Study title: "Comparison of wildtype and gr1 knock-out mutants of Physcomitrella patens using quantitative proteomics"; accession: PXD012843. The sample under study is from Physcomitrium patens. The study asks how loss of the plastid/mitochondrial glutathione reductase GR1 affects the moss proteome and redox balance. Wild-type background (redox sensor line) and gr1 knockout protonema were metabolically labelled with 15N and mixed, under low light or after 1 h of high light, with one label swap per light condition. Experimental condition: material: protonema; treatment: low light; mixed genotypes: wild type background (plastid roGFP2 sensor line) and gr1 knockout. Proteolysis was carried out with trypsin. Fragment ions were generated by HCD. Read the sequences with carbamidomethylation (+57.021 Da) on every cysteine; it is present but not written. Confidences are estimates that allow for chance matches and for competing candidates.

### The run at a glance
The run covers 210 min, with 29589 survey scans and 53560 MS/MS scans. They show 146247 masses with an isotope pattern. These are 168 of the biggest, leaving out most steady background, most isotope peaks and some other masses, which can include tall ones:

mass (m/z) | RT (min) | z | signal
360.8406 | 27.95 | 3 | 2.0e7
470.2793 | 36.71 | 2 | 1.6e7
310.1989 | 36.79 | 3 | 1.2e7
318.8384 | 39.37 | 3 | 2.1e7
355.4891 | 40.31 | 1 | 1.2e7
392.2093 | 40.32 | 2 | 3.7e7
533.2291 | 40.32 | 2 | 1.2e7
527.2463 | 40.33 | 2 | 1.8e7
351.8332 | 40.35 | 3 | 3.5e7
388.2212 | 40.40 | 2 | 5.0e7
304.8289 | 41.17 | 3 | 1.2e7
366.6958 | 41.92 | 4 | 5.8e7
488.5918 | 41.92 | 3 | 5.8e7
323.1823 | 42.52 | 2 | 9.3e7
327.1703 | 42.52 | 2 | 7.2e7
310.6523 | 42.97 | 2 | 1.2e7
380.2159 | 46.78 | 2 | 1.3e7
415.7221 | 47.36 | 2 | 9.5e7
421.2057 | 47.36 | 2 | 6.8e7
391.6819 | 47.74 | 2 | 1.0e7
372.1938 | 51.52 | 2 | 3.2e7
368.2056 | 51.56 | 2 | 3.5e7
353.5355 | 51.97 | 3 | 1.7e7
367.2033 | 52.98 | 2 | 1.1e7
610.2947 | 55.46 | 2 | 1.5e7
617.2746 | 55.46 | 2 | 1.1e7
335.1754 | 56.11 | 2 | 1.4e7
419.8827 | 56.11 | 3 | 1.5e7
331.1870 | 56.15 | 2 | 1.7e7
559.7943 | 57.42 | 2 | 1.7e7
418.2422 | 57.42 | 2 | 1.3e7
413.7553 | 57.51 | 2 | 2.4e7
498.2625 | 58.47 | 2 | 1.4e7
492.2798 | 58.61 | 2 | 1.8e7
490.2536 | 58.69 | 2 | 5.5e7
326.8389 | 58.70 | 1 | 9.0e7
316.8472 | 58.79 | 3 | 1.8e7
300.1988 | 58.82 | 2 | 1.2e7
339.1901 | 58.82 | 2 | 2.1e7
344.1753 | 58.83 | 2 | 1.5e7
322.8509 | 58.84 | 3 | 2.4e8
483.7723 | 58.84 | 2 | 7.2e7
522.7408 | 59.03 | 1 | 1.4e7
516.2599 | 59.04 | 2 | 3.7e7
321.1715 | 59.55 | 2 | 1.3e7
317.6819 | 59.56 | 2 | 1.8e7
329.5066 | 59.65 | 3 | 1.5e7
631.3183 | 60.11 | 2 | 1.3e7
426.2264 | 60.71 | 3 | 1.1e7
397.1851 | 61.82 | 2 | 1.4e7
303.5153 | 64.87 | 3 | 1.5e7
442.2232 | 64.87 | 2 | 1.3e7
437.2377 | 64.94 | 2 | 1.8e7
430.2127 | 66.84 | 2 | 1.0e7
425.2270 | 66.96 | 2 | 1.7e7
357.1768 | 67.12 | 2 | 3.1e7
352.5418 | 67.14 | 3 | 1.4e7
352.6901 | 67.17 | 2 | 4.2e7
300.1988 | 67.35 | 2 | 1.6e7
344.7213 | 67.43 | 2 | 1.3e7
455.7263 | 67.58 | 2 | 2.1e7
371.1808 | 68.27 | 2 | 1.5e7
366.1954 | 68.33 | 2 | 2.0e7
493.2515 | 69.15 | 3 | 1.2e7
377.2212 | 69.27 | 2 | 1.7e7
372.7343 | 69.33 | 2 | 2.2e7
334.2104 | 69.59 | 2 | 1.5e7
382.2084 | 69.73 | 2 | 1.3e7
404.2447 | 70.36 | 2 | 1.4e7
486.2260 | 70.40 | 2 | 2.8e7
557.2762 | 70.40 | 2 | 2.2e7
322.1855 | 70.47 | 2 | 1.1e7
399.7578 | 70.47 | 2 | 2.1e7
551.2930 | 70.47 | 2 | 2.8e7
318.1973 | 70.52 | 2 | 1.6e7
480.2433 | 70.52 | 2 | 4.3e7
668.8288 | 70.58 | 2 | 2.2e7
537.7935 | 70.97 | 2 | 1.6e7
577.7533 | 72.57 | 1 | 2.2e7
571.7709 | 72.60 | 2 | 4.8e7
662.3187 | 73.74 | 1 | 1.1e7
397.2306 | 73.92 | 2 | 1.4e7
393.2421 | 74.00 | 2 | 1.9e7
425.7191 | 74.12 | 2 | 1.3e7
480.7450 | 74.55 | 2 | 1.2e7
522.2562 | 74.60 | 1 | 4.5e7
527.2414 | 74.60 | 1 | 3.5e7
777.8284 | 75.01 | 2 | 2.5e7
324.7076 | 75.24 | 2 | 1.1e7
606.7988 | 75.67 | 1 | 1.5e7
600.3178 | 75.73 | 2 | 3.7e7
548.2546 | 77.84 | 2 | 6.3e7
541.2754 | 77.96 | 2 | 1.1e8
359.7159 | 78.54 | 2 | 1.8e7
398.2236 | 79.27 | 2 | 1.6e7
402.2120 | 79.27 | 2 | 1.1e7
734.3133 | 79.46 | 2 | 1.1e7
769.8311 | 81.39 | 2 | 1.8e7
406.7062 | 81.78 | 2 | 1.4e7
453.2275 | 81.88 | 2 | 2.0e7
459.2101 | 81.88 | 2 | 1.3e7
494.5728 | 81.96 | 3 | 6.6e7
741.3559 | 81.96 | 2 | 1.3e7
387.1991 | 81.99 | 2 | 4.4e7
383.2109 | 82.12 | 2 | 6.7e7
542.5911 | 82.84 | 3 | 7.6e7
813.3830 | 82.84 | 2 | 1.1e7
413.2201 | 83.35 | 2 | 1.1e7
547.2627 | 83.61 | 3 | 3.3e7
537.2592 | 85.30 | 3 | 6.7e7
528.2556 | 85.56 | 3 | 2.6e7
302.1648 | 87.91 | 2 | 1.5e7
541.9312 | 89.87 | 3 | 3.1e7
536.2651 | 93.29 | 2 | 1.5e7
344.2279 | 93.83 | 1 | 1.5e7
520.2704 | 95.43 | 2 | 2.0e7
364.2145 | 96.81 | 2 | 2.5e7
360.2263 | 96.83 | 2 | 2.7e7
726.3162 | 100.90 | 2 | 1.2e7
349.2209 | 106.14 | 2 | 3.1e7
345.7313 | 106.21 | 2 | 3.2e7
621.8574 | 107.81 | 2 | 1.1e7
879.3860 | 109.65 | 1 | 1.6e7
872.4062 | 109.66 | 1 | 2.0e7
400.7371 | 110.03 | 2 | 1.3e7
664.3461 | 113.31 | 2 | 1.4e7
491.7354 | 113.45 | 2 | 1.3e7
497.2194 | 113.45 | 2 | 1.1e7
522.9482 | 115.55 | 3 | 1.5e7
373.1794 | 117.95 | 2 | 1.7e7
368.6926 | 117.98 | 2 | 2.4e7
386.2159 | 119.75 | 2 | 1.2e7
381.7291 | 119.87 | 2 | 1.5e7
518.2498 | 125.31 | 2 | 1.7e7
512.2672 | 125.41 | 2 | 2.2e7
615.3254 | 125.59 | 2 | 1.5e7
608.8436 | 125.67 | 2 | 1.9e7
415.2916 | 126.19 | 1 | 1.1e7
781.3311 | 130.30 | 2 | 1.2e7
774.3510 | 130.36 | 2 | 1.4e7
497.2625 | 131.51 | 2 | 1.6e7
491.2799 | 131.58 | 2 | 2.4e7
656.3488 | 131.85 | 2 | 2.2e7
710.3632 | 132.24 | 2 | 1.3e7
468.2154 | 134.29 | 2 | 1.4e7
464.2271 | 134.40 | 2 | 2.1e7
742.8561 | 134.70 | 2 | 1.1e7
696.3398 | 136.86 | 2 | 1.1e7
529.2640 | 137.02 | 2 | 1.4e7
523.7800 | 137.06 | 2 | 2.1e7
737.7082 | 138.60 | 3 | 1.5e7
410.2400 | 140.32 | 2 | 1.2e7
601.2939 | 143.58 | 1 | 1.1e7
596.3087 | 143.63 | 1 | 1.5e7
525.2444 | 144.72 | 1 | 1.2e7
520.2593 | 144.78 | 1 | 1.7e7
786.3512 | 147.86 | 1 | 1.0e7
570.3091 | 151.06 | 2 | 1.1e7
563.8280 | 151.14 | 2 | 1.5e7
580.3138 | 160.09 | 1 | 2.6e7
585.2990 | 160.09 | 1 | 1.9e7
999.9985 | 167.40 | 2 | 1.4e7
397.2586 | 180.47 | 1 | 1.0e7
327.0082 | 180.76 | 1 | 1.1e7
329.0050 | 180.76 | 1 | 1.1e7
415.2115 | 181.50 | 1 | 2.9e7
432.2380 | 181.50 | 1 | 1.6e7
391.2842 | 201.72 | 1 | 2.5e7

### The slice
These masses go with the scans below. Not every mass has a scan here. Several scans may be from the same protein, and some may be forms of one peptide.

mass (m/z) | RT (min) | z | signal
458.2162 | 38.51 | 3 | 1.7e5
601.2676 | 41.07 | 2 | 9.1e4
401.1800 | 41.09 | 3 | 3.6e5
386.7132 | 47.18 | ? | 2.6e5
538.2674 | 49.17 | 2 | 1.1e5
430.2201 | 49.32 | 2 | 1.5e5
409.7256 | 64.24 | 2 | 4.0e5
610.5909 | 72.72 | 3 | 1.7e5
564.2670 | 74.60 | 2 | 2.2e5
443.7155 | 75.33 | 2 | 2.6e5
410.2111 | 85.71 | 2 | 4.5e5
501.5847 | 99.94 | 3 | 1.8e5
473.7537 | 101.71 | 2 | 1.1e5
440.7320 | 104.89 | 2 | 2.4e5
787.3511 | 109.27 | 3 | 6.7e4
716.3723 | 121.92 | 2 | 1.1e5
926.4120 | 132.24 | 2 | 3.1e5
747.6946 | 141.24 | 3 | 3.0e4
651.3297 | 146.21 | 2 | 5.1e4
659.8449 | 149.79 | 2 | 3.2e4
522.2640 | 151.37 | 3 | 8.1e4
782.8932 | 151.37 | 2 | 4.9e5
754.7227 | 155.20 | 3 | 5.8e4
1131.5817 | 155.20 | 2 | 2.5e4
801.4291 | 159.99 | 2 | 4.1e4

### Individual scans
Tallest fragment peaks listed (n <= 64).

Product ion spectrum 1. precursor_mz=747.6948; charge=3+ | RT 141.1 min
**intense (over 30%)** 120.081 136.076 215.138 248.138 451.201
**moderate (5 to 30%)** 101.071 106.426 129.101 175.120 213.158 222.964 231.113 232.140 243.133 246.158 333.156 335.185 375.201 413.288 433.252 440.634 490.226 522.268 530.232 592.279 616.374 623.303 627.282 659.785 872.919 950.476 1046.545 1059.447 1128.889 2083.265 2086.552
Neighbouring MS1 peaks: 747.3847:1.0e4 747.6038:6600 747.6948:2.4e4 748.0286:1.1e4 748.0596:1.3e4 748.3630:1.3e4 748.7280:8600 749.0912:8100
Candidates, best first:
#1 QFGYIVLTTSAGIM(+15.99)DHDEAR at M+1: 90%
Protein: Predicted protein (LOC112279359, A9RB78)
Matched peaks: imm(Y) at 136.076, imm(F) at 120.081, internal-LT at 215.138, a2 at 248.138, y9 at 1059.447, y5 at 627.282, y12²⁺ at 659.785, a1 at 101.071, y1 at 175.120, b5-NH3 at 592.279, y16²⁺ at 872.919, y3 at 375.201, y2 at 246.158, y4 at 490.226, internal-IV at 213.158, b3 at 333.156, y9²⁺ at 530.232

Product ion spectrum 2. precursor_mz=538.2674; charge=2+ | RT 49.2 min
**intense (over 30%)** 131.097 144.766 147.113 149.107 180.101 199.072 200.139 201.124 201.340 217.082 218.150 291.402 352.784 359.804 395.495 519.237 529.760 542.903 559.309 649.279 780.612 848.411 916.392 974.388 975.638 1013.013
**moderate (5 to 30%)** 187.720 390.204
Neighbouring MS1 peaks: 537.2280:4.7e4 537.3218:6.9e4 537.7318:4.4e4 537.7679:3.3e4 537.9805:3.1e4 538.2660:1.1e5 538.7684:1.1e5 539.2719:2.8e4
Candidates, best first:
#1 QVSIEEGDAK: 99%
Protein: Rab6/RabH-family small GTPase (LOC112288301, A0A2K1JT17)
Matched peaks: y1 at 147.113, y8 at 848.411, y2 at 218.150, a2 at 200.139, precursor-NH3²⁺ at 529.760, y5 at 519.237, y2-NH3 at 201.124, y4 at 390.204

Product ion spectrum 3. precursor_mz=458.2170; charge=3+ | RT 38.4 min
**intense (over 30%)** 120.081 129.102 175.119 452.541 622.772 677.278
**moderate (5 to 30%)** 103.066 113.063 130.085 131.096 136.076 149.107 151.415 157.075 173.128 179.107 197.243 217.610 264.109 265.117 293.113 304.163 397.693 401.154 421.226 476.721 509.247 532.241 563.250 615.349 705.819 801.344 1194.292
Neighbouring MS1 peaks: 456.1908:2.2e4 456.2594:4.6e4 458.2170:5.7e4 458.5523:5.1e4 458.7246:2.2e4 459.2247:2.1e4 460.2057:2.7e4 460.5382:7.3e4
Candidates, best first:
#1 KYEFKDEEER: 99%
Protein: Importin N-terminal domain-containing protein (LOC112292453, A0A7I4B0E6)
Matched peaks: precursor-NH3³⁺ at 452.541, y5 at 677.278, y9²⁺ at 622.772, y1 at 175.119, imm(F) at 120.081, y7²⁺ at 476.721, y2 at 304.163, y8-H2O²⁺ at 532.241, b6-NH3²⁺ at 397.693, imm(Y) at 136.076

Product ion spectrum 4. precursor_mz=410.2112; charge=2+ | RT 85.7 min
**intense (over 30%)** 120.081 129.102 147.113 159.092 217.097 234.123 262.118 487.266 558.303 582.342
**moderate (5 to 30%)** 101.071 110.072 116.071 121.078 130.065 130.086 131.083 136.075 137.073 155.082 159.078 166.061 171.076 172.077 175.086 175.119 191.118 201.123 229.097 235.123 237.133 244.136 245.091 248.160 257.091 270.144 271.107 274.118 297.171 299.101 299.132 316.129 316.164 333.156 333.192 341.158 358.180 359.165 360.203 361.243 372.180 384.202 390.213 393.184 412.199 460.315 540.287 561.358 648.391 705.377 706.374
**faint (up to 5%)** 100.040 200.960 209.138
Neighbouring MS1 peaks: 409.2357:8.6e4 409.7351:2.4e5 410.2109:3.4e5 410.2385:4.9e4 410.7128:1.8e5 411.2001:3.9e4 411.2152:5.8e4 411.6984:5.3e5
Candidates, best first:
#1 NFAPGWK: 99%
Protein: Formate dehydrogenase, mitochondrial (LOC112293912, A0A7I4B448)
Matched peaks: y4 at 487.266, imm(F) at 120.081, a2 at 234.123, y5 at 558.303, y1 at 147.113, imm(W) at 159.092, b2 at 262.118, y1-H2O at 129.102, y4²⁺ at 244.136, y2 at 333.192, internal-PGW at 341.158, y1-NH3 at 130.086, y3 at 390.213, b2-NH3 at 245.091, b4-H2O at 412.199, b3 at 333.156, internal-PG at 155.082, b3-NH3 at 316.129, y2-NH3 at 316.164, y6 at 705.377

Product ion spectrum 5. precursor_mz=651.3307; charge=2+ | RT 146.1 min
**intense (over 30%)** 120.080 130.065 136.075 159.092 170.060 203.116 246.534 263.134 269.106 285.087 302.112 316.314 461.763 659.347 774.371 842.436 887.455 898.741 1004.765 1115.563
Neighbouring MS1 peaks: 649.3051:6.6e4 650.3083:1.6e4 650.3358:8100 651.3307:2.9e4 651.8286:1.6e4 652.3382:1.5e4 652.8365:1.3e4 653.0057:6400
Candidates, best first:
#1 WDLLDNEQLR: 99%
Protein: a variant or close relative of 1,4-alpha-glucan branching enzyme (LOC112293521, A0A2K1J8F9)
Matched peaks: y7 at 887.455, y6 at 774.371, imm(W) at 159.092, y9 at 1115.563, b2 at 302.112, y5 at 659.347

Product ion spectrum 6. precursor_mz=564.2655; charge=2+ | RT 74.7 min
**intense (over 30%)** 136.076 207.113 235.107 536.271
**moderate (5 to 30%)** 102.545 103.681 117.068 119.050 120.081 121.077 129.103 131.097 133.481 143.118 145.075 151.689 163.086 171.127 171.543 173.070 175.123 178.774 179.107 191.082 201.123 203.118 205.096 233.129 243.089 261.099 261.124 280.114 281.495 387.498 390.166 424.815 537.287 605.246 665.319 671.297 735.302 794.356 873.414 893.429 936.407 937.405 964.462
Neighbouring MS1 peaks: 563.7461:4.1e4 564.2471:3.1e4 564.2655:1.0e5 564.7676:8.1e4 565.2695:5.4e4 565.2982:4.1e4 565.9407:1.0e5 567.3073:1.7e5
Candidates, best first:
#1 YAVEEPYEK: 99%
Protein: Adenylosuccinate lyase (LOC112287035, A9SGZ0)
Matched peaks: imm(Y) at 136.076, a2 at 207.113, b2 at 235.107, y4 at 536.271, y7 at 893.429, y6 at 794.356, b6-H2O at 671.297, y8 at 964.462, y1-H2O at 129.103, y5 at 665.319, internal-PY-CO at 233.129, internal-EPY at 390.166, internal-PY at 261.124

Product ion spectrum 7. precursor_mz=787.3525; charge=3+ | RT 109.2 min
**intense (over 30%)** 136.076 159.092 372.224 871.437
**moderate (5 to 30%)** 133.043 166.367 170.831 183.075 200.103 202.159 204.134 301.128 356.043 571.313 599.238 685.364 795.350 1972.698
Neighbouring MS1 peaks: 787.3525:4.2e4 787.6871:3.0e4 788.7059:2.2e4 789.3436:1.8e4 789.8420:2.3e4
Candidates, best first:
#1 EACESGHLGGYGGDVWNAQPAGK: 60%
Protein: Formate dehydrogenase, mitochondrial (LOC112293912, A0A7I4B448), if the peptide is right
Matched peaks: y4 at 372.224, imm(W) at 159.092, imm(Y) at 136.076, y8 at 871.437, imm(C(cam)) at 133.043, y2 at 204.134, y7 at 685.364, internal-WN at 301.128, b2-H2O at 183.075, y6 at 571.313, internal-AQ at 200.103

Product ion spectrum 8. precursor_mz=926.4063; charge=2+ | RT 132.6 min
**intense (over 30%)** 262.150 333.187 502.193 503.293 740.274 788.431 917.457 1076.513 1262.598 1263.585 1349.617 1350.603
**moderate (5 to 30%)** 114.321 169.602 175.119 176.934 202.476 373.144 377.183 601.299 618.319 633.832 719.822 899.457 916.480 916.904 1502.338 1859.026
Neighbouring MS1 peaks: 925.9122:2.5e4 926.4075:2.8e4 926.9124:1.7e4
Candidates, best first:
#1 GSNDESWCQGLDGLASR: 99%
Protein: Fructose-bisphosphate aldolase (LOC112279073, A0A2K1L1Z3)
Matched peaks: y5 at 503.293, y8 at 788.431, y12 at 1349.617, y10 at 1076.513, y3 at 333.187, y11 at 1262.598, y2 at 262.150, y6 at 618.319, y9 at 916.480, y6-NH3 at 601.299, y9-NH3 at 899.457, y1 at 175.119

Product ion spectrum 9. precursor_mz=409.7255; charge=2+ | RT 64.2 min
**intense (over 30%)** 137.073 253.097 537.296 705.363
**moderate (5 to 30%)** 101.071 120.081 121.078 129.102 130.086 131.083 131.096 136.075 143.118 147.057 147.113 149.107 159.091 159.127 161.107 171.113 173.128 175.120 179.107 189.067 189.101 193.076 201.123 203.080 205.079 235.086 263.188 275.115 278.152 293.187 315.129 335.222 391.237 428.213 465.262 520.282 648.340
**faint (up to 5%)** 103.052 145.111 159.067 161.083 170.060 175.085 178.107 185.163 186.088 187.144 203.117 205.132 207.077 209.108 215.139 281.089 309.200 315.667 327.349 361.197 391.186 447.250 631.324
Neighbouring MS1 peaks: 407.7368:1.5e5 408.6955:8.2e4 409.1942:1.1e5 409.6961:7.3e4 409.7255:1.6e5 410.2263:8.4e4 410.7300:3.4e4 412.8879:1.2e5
Candidates, best first:
#1 IGQELMK: 99%
Protein: Formate dehydrogenase, mitochondrial (LOC112293912, A0A7I4B448)
Matched peaks: y6 at 705.363, y1 at 147.113, y1-H2O at 129.102, internal-GQE at 315.129, y2 at 278.152, y1-NH3 at 130.086, a2 at 143.118, imm(Q) at 101.071, b2 at 171.113, y4 at 520.282, b4 at 428.213, y3 at 391.237, y5 at 648.340, y5-H2O²⁺ at 315.667

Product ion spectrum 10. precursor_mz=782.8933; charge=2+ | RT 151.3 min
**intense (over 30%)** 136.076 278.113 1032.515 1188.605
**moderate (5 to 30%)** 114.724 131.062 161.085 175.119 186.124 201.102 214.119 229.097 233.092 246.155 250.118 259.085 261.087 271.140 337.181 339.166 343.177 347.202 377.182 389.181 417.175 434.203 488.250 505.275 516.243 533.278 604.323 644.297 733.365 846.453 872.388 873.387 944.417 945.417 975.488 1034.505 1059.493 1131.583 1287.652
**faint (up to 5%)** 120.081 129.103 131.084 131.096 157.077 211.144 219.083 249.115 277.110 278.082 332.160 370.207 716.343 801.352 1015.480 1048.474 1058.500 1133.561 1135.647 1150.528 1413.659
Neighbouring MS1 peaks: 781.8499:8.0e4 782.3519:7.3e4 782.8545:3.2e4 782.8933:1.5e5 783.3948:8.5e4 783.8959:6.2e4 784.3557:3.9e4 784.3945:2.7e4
Candidates, best first:
#1 YNVGVGELEAWTAR: 99%
Protein: Predicted protein (LOC112279359, A9RB78)
Matched peaks: b2 at 278.113, b10 at 1032.515, imm(Y) at 136.076, y11 at 1188.605, y12 at 1287.652, y10 at 1131.583, y7 at 846.453, y5 at 604.323, y6 at 733.365, b2-NH3 at 261.087, b4 at 434.203, b3 at 377.182, a2 at 250.118, internal-NV at 214.119, b4-NH3 at 417.175, internal-NV-CO at 186.124, y3 at 347.202, b5 at 533.278, y8 at 975.488, y1 at 175.119, internal-NVG at 271.140, b9-NH3 at 944.417, y8²⁺ at 488.250, b5-NH3 at 516.243, a5 at 505.275, y2 at 246.155, internal-NVGV at 370.207, b10-NH3 at 1015.480, y6-NH3 at 716.343

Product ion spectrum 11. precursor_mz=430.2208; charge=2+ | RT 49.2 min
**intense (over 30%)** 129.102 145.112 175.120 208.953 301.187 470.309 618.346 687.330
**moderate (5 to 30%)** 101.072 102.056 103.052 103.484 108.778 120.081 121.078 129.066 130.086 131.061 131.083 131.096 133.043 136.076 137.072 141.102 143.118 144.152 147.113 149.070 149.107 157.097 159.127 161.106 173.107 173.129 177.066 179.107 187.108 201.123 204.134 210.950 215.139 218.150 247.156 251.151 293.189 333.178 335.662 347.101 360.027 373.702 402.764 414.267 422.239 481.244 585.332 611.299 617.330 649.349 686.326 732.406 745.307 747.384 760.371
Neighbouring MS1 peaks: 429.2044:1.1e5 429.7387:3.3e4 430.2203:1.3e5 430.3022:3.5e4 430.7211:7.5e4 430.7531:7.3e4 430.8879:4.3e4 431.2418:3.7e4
Candidates, best first:
#1 VGCEIPGK: 99%
Protein: 1,4-alpha-glucan branching enzyme (LOC112293521, A0A2K1J8F9)
Matched peaks: a2 at 129.102, y3 at 301.187, y1 at 147.113, y7 at 760.371, y2 at 204.134, b2 at 157.097, y1-NH3 at 130.086, y2-NH3 at 187.108, imm(C(cam)) at 133.043, imm(E) at 102.056, y4 at 414.267, internal-GCE at 347.101

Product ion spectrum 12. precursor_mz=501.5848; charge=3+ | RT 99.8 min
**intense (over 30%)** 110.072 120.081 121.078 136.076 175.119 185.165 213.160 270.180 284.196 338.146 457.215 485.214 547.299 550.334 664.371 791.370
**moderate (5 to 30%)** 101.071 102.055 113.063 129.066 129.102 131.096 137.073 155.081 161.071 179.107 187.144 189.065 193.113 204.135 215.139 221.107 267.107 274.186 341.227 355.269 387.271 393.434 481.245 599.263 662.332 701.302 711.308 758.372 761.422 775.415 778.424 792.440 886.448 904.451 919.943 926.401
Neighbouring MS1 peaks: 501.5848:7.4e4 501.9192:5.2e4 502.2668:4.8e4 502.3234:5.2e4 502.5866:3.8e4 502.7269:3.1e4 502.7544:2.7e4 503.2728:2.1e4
Candidates, best first:
#1 HEAFPEQNYIVR: 99%
Protein: Formate dehydrogenase, mitochondrial (LOC112293912, A0A7I4B448)
Matched peaks: b4 at 485.214, imm(F) at 120.081, y5 at 664.371, imm(H) at 110.072, imm(Y) at 136.076, y1 at 175.119, y4 at 550.334, b3 at 338.146, a4 at 457.215, y3 at 387.271, y7-NH3 at 904.451, y6 at 792.440, b2 at 267.107, imm(Q) at 101.071, y6-NH3 at 775.415, b6 at 711.308, y2 at 274.186, imm(E) at 102.055

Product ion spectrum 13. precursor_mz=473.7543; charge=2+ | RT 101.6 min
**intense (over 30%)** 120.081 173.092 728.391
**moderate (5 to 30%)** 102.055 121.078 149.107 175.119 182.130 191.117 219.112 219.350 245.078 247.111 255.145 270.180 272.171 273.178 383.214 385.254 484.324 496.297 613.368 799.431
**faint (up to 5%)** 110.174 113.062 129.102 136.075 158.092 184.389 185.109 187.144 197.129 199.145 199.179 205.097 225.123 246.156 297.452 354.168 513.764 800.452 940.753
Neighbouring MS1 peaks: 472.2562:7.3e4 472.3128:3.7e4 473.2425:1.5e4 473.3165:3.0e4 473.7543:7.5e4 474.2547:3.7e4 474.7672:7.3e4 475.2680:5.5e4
Candidates, best first:
#1 FADEVLPR: 99%
Protein: 1,4-alpha-glucan branching enzyme (LOC112293521, A0A2K1J8F9)
Matched peaks: imm(F) at 120.081, y6 at 728.391, a2 at 191.117, y7 at 799.431, y4 at 484.324, y2 at 272.171, b2 at 219.112, y1 at 175.119, imm(E) at 102.055, y2-NH3 at 255.145, y5 at 613.368, y3 at 385.254, internal-DE at 245.078, y1-NH3 at 158.092

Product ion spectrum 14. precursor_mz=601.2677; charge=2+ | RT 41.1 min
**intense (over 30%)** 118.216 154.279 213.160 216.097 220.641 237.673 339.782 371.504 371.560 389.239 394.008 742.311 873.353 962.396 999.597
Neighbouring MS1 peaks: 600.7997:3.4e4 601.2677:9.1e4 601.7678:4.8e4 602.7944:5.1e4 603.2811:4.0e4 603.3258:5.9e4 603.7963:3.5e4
Candidates, best first:
#1 SAGIMDHDEAR: 85%
Protein: Predicted protein (LOC112279359, A9RB78)
Matched peaks: y7 at 873.353, y6 at 742.311, b3 at 216.097

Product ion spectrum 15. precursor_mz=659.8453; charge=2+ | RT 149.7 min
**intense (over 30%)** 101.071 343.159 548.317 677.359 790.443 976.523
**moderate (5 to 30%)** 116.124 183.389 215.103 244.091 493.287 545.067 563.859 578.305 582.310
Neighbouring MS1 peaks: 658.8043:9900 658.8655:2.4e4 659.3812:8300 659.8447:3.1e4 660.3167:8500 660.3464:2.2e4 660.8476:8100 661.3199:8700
Candidates, best first:
#1 VDQWLEPYLR: 99%
Protein: Importin N-terminal domain-containing protein (LOC112292453, A0A7I4B0E6)
Matched peaks: y7 at 976.523, y6 at 790.443, y4 at 548.317, y5 at 677.359, b3 at 343.159, imm(Q) at 101.071, internal-DQ at 244.091, b2 at 215.103

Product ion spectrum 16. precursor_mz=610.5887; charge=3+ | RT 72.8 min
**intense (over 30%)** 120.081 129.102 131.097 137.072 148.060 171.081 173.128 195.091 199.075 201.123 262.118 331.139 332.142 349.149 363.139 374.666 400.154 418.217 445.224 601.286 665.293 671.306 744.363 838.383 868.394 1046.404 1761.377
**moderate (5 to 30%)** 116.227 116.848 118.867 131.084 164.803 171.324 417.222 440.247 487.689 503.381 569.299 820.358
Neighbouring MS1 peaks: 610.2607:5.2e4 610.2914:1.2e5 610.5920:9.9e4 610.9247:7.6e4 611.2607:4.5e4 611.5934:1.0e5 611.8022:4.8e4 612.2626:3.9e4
Candidates, best first: no confident match

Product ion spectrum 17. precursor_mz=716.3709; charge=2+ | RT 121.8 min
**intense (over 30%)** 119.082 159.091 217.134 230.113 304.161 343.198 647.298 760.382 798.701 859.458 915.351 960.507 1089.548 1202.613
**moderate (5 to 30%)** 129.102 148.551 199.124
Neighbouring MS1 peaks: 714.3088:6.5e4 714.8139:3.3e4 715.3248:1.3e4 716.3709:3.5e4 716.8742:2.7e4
Candidates, best first:
#1 TQLETVLVEDER: 99%
Protein: DUF3054 domain-containing protein (LOC112283069, A0A2K1KFQ4)
Matched peaks: y10 at 1202.613, b2 at 230.113, y2 at 304.161, y6 at 760.382, y8 at 960.507, y9 at 1089.548, y5 at 647.298, b3 at 343.198, y7 at 859.458

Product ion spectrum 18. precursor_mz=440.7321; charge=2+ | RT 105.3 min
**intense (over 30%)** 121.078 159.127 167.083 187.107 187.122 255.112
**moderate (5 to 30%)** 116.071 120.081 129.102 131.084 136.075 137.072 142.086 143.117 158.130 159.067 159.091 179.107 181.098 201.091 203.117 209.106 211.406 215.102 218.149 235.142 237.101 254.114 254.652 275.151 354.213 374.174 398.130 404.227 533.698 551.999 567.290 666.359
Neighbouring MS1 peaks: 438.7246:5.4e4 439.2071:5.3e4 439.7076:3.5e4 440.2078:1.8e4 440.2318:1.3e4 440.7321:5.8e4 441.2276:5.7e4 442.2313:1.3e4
Candidates, best first:
#1 DVVYWAK: 95%
Protein: Uncharacterized protein (LOC112284317, A0A2K1KCI5)
Matched peaks: a2 at 187.107, imm(W) at 159.091, imm(Y) at 136.075, y2 at 218.149, y5 at 666.359, y3 at 404.227, y4 at 567.290, b2 at 215.102, y1-H2O at 129.102

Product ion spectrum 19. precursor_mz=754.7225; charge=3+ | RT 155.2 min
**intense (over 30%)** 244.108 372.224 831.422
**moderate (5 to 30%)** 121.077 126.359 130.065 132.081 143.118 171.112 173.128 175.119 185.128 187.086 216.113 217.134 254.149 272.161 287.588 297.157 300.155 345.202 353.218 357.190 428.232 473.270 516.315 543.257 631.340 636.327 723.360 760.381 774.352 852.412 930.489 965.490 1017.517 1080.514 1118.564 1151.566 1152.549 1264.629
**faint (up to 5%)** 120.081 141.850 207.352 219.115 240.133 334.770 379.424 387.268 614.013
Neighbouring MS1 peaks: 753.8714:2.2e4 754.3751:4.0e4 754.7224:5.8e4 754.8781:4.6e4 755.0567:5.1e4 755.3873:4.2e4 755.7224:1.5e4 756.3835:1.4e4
Candidates, best first:
#1 GLTVSEVTGSNVTSVAEDEVLR: 99%
Protein: Formate dehydrogenase, mitochondrial (LOC112293912, A0A7I4B448)
Matched peaks: y7 at 831.422, y10 at 1118.564, y6 at 760.381, y9 at 1017.517, b3-H2O at 254.149, internal-VAE at 300.155, b3 at 272.161, a2 at 143.118, b2 at 171.112, y5 at 631.340, y8 at 930.489, y1 at 175.119, b4-H2O at 353.218, y4 at 516.315, y3 at 387.268
Likely also present: GWIADIESYTPGAK [z=2] - b2 at 244.108, b3 at 357.190, y4 at 372.224, y5 at 473.270, b5 at 543.257, y7 at 723.360, y8 at 852.412, y9 at 965.490, y10 at 1080.514

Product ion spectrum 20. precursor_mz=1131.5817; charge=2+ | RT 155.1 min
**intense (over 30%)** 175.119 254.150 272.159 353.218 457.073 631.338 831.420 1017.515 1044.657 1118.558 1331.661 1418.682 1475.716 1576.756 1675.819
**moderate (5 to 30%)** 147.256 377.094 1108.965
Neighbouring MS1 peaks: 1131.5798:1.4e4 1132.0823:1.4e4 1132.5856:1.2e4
The same neutral mass as scan 19, at another charge and at about the same time. Recurring here: that scan's b3, y1, y5, y7, y9 and y10.
Candidates, best first:
#1 GLTVSEVTGSNVTSVAEDEVLR: 90%
Protein: Formate dehydrogenase, mitochondrial (LOC112293912, A0A7I4B448)
Matched peaks: y15 at 1576.756, y7 at 831.420, y10 at 1118.558, y14 at 1475.716, b3 at 272.159, b4-H2O at 353.218, y9 at 1017.515, y12 at 1331.661, y5 at 631.338, b3-H2O at 254.150, y13 at 1418.682, y1 at 175.119, y16 at 1675.819

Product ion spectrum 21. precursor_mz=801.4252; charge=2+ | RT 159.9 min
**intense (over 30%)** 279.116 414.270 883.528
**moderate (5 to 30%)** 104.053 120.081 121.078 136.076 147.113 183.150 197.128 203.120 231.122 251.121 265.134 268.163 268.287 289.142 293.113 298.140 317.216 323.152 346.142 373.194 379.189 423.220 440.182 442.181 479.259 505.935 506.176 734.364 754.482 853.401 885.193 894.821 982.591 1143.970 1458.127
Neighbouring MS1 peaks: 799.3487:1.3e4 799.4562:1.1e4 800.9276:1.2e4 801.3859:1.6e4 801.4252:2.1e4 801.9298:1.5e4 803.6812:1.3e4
Candidates, best first:
#1 MVDCLVEGGIIPGIK at M+1: 99%
Protein: Fructose-bisphosphate aldolase (LOC112279073, A0A2K1L1Z3)
Matched peaks: y4 at 414.270, y9 at 883.528, imm(M) at 104.053, a2 at 203.120, y8 at 754.482, y10 at 982.591, b3 at 346.142, y1 at 147.113, b4 at 506.176, y3 at 317.216

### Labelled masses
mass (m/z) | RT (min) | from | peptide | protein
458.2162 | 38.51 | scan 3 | KYEFKDEEER | Importin N-terminal domain-containing protein (A0A7I4B0E6)
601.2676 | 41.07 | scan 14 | SAGIMDHDEAR | Predicted protein (A9RB78)
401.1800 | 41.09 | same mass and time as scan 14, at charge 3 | SAGIMDHDEAR | Predicted protein (A9RB78)
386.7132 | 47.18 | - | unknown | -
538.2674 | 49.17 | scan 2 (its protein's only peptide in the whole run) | QVSIEEGDAK | Rab6/RabH-family small GTPase (A0A2K1JT17) (rests on one peptide)
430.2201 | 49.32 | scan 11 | VGCEIPGK | 1,4-alpha-glucan branching enzyme (A0A2K1J8F9)
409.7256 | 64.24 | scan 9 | IGQELMK | Formate dehydrogenase, mitochondrial (A0A7I4B448)
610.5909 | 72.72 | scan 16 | unknown | -
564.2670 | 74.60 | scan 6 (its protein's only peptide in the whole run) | YAVEEPYEK | Adenylosuccinate lyase (A9SGZ0) (rests on one peptide)
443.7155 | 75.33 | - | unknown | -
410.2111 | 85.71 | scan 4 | NFAPGWK | Formate dehydrogenase, mitochondrial (A0A7I4B448)
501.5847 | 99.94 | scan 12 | HEAFPEQNYIVR | Formate dehydrogenase, mitochondrial (A0A7I4B448)
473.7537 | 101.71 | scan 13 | FADEVLPR | 1,4-alpha-glucan branching enzyme (A0A2K1J8F9)
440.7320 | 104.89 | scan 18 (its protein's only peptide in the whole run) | DVVYWAK | Uncharacterized protein (A0A2K1KCI5) (rests on one peptide)
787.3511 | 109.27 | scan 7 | EACESGHLGGYGGDVWNAQPAGK (uncertain) | Formate dehydrogenase, mitochondrial (A0A7I4B448), if the peptide is right
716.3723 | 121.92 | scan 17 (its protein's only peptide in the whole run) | TQLETVLVEDER | DUF3054 domain-containing protein (A0A2K1KFQ4) (rests on one peptide)
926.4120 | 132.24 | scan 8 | GSNDESWCQGLDGLASR | Fructose-bisphosphate aldolase (A0A2K1L1Z3)
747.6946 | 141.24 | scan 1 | QFGYIVLTTSAGIM(+15.99)DHDEAR at M+1 | Predicted protein (A9RB78)
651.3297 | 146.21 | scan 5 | WDLLDNEQLR | a variant or close relative of 1,4-alpha-glucan branching enzyme (A0A2K1J8F9)
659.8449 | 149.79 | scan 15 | VDQWLEPYLR | Importin N-terminal domain-containing protein (A0A7I4B0E6)
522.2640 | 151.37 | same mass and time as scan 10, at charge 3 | YNVGVGELEAWTAR | Predicted protein (A9RB78)
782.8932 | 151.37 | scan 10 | YNVGVGELEAWTAR | Predicted protein (A9RB78)
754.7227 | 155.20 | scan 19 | GLTVSEVTGSNVTSVAEDEVLR | Formate dehydrogenase, mitochondrial (A0A7I4B448)
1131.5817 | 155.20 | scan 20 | GLTVSEVTGSNVTSVAEDEVLR | Formate dehydrogenase, mitochondrial (A0A7I4B448)
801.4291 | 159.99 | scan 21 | MVDCLVEGGIIPGIK at M+1 | Fructose-bisphosphate aldolase (A0A2K1L1Z3)

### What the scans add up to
- Scans 1, 10 and 14: 3 peptides of Predicted protein (LOC112279359, A9RB78). These scans cover residues 79-92 and 98-117 of its 130 residues.
- Scans 3 and 15: 2 peptides of Importin N-terminal domain-containing protein (LOC112292453, A0A7I4B0E6). These scans cover residues 156-165 and 769-778 of its 1044 residues.
- Scans 4, 9, 12, 19 and 20: 4 peptides of Formate dehydrogenase, mitochondrial (LOC112293912, A0A7I4B448). These scans cover residues 160-181, 188-194, 226-232 and 383-394 of its 403 residues. Scan 7 may belong here too.
- Scans 5, 11 and 13: 3 peptides of 1,4-alpha-glucan branching enzyme (LOC112293521, A0A2K1J8F9) or of its close relatives.
- Scans 8 and 21: 2 peptides of Fructose-bisphosphate aldolase (LOC112279073, A0A2K1L1Z3). These scans cover residues 127-141 and 151-167 of its 393 residues.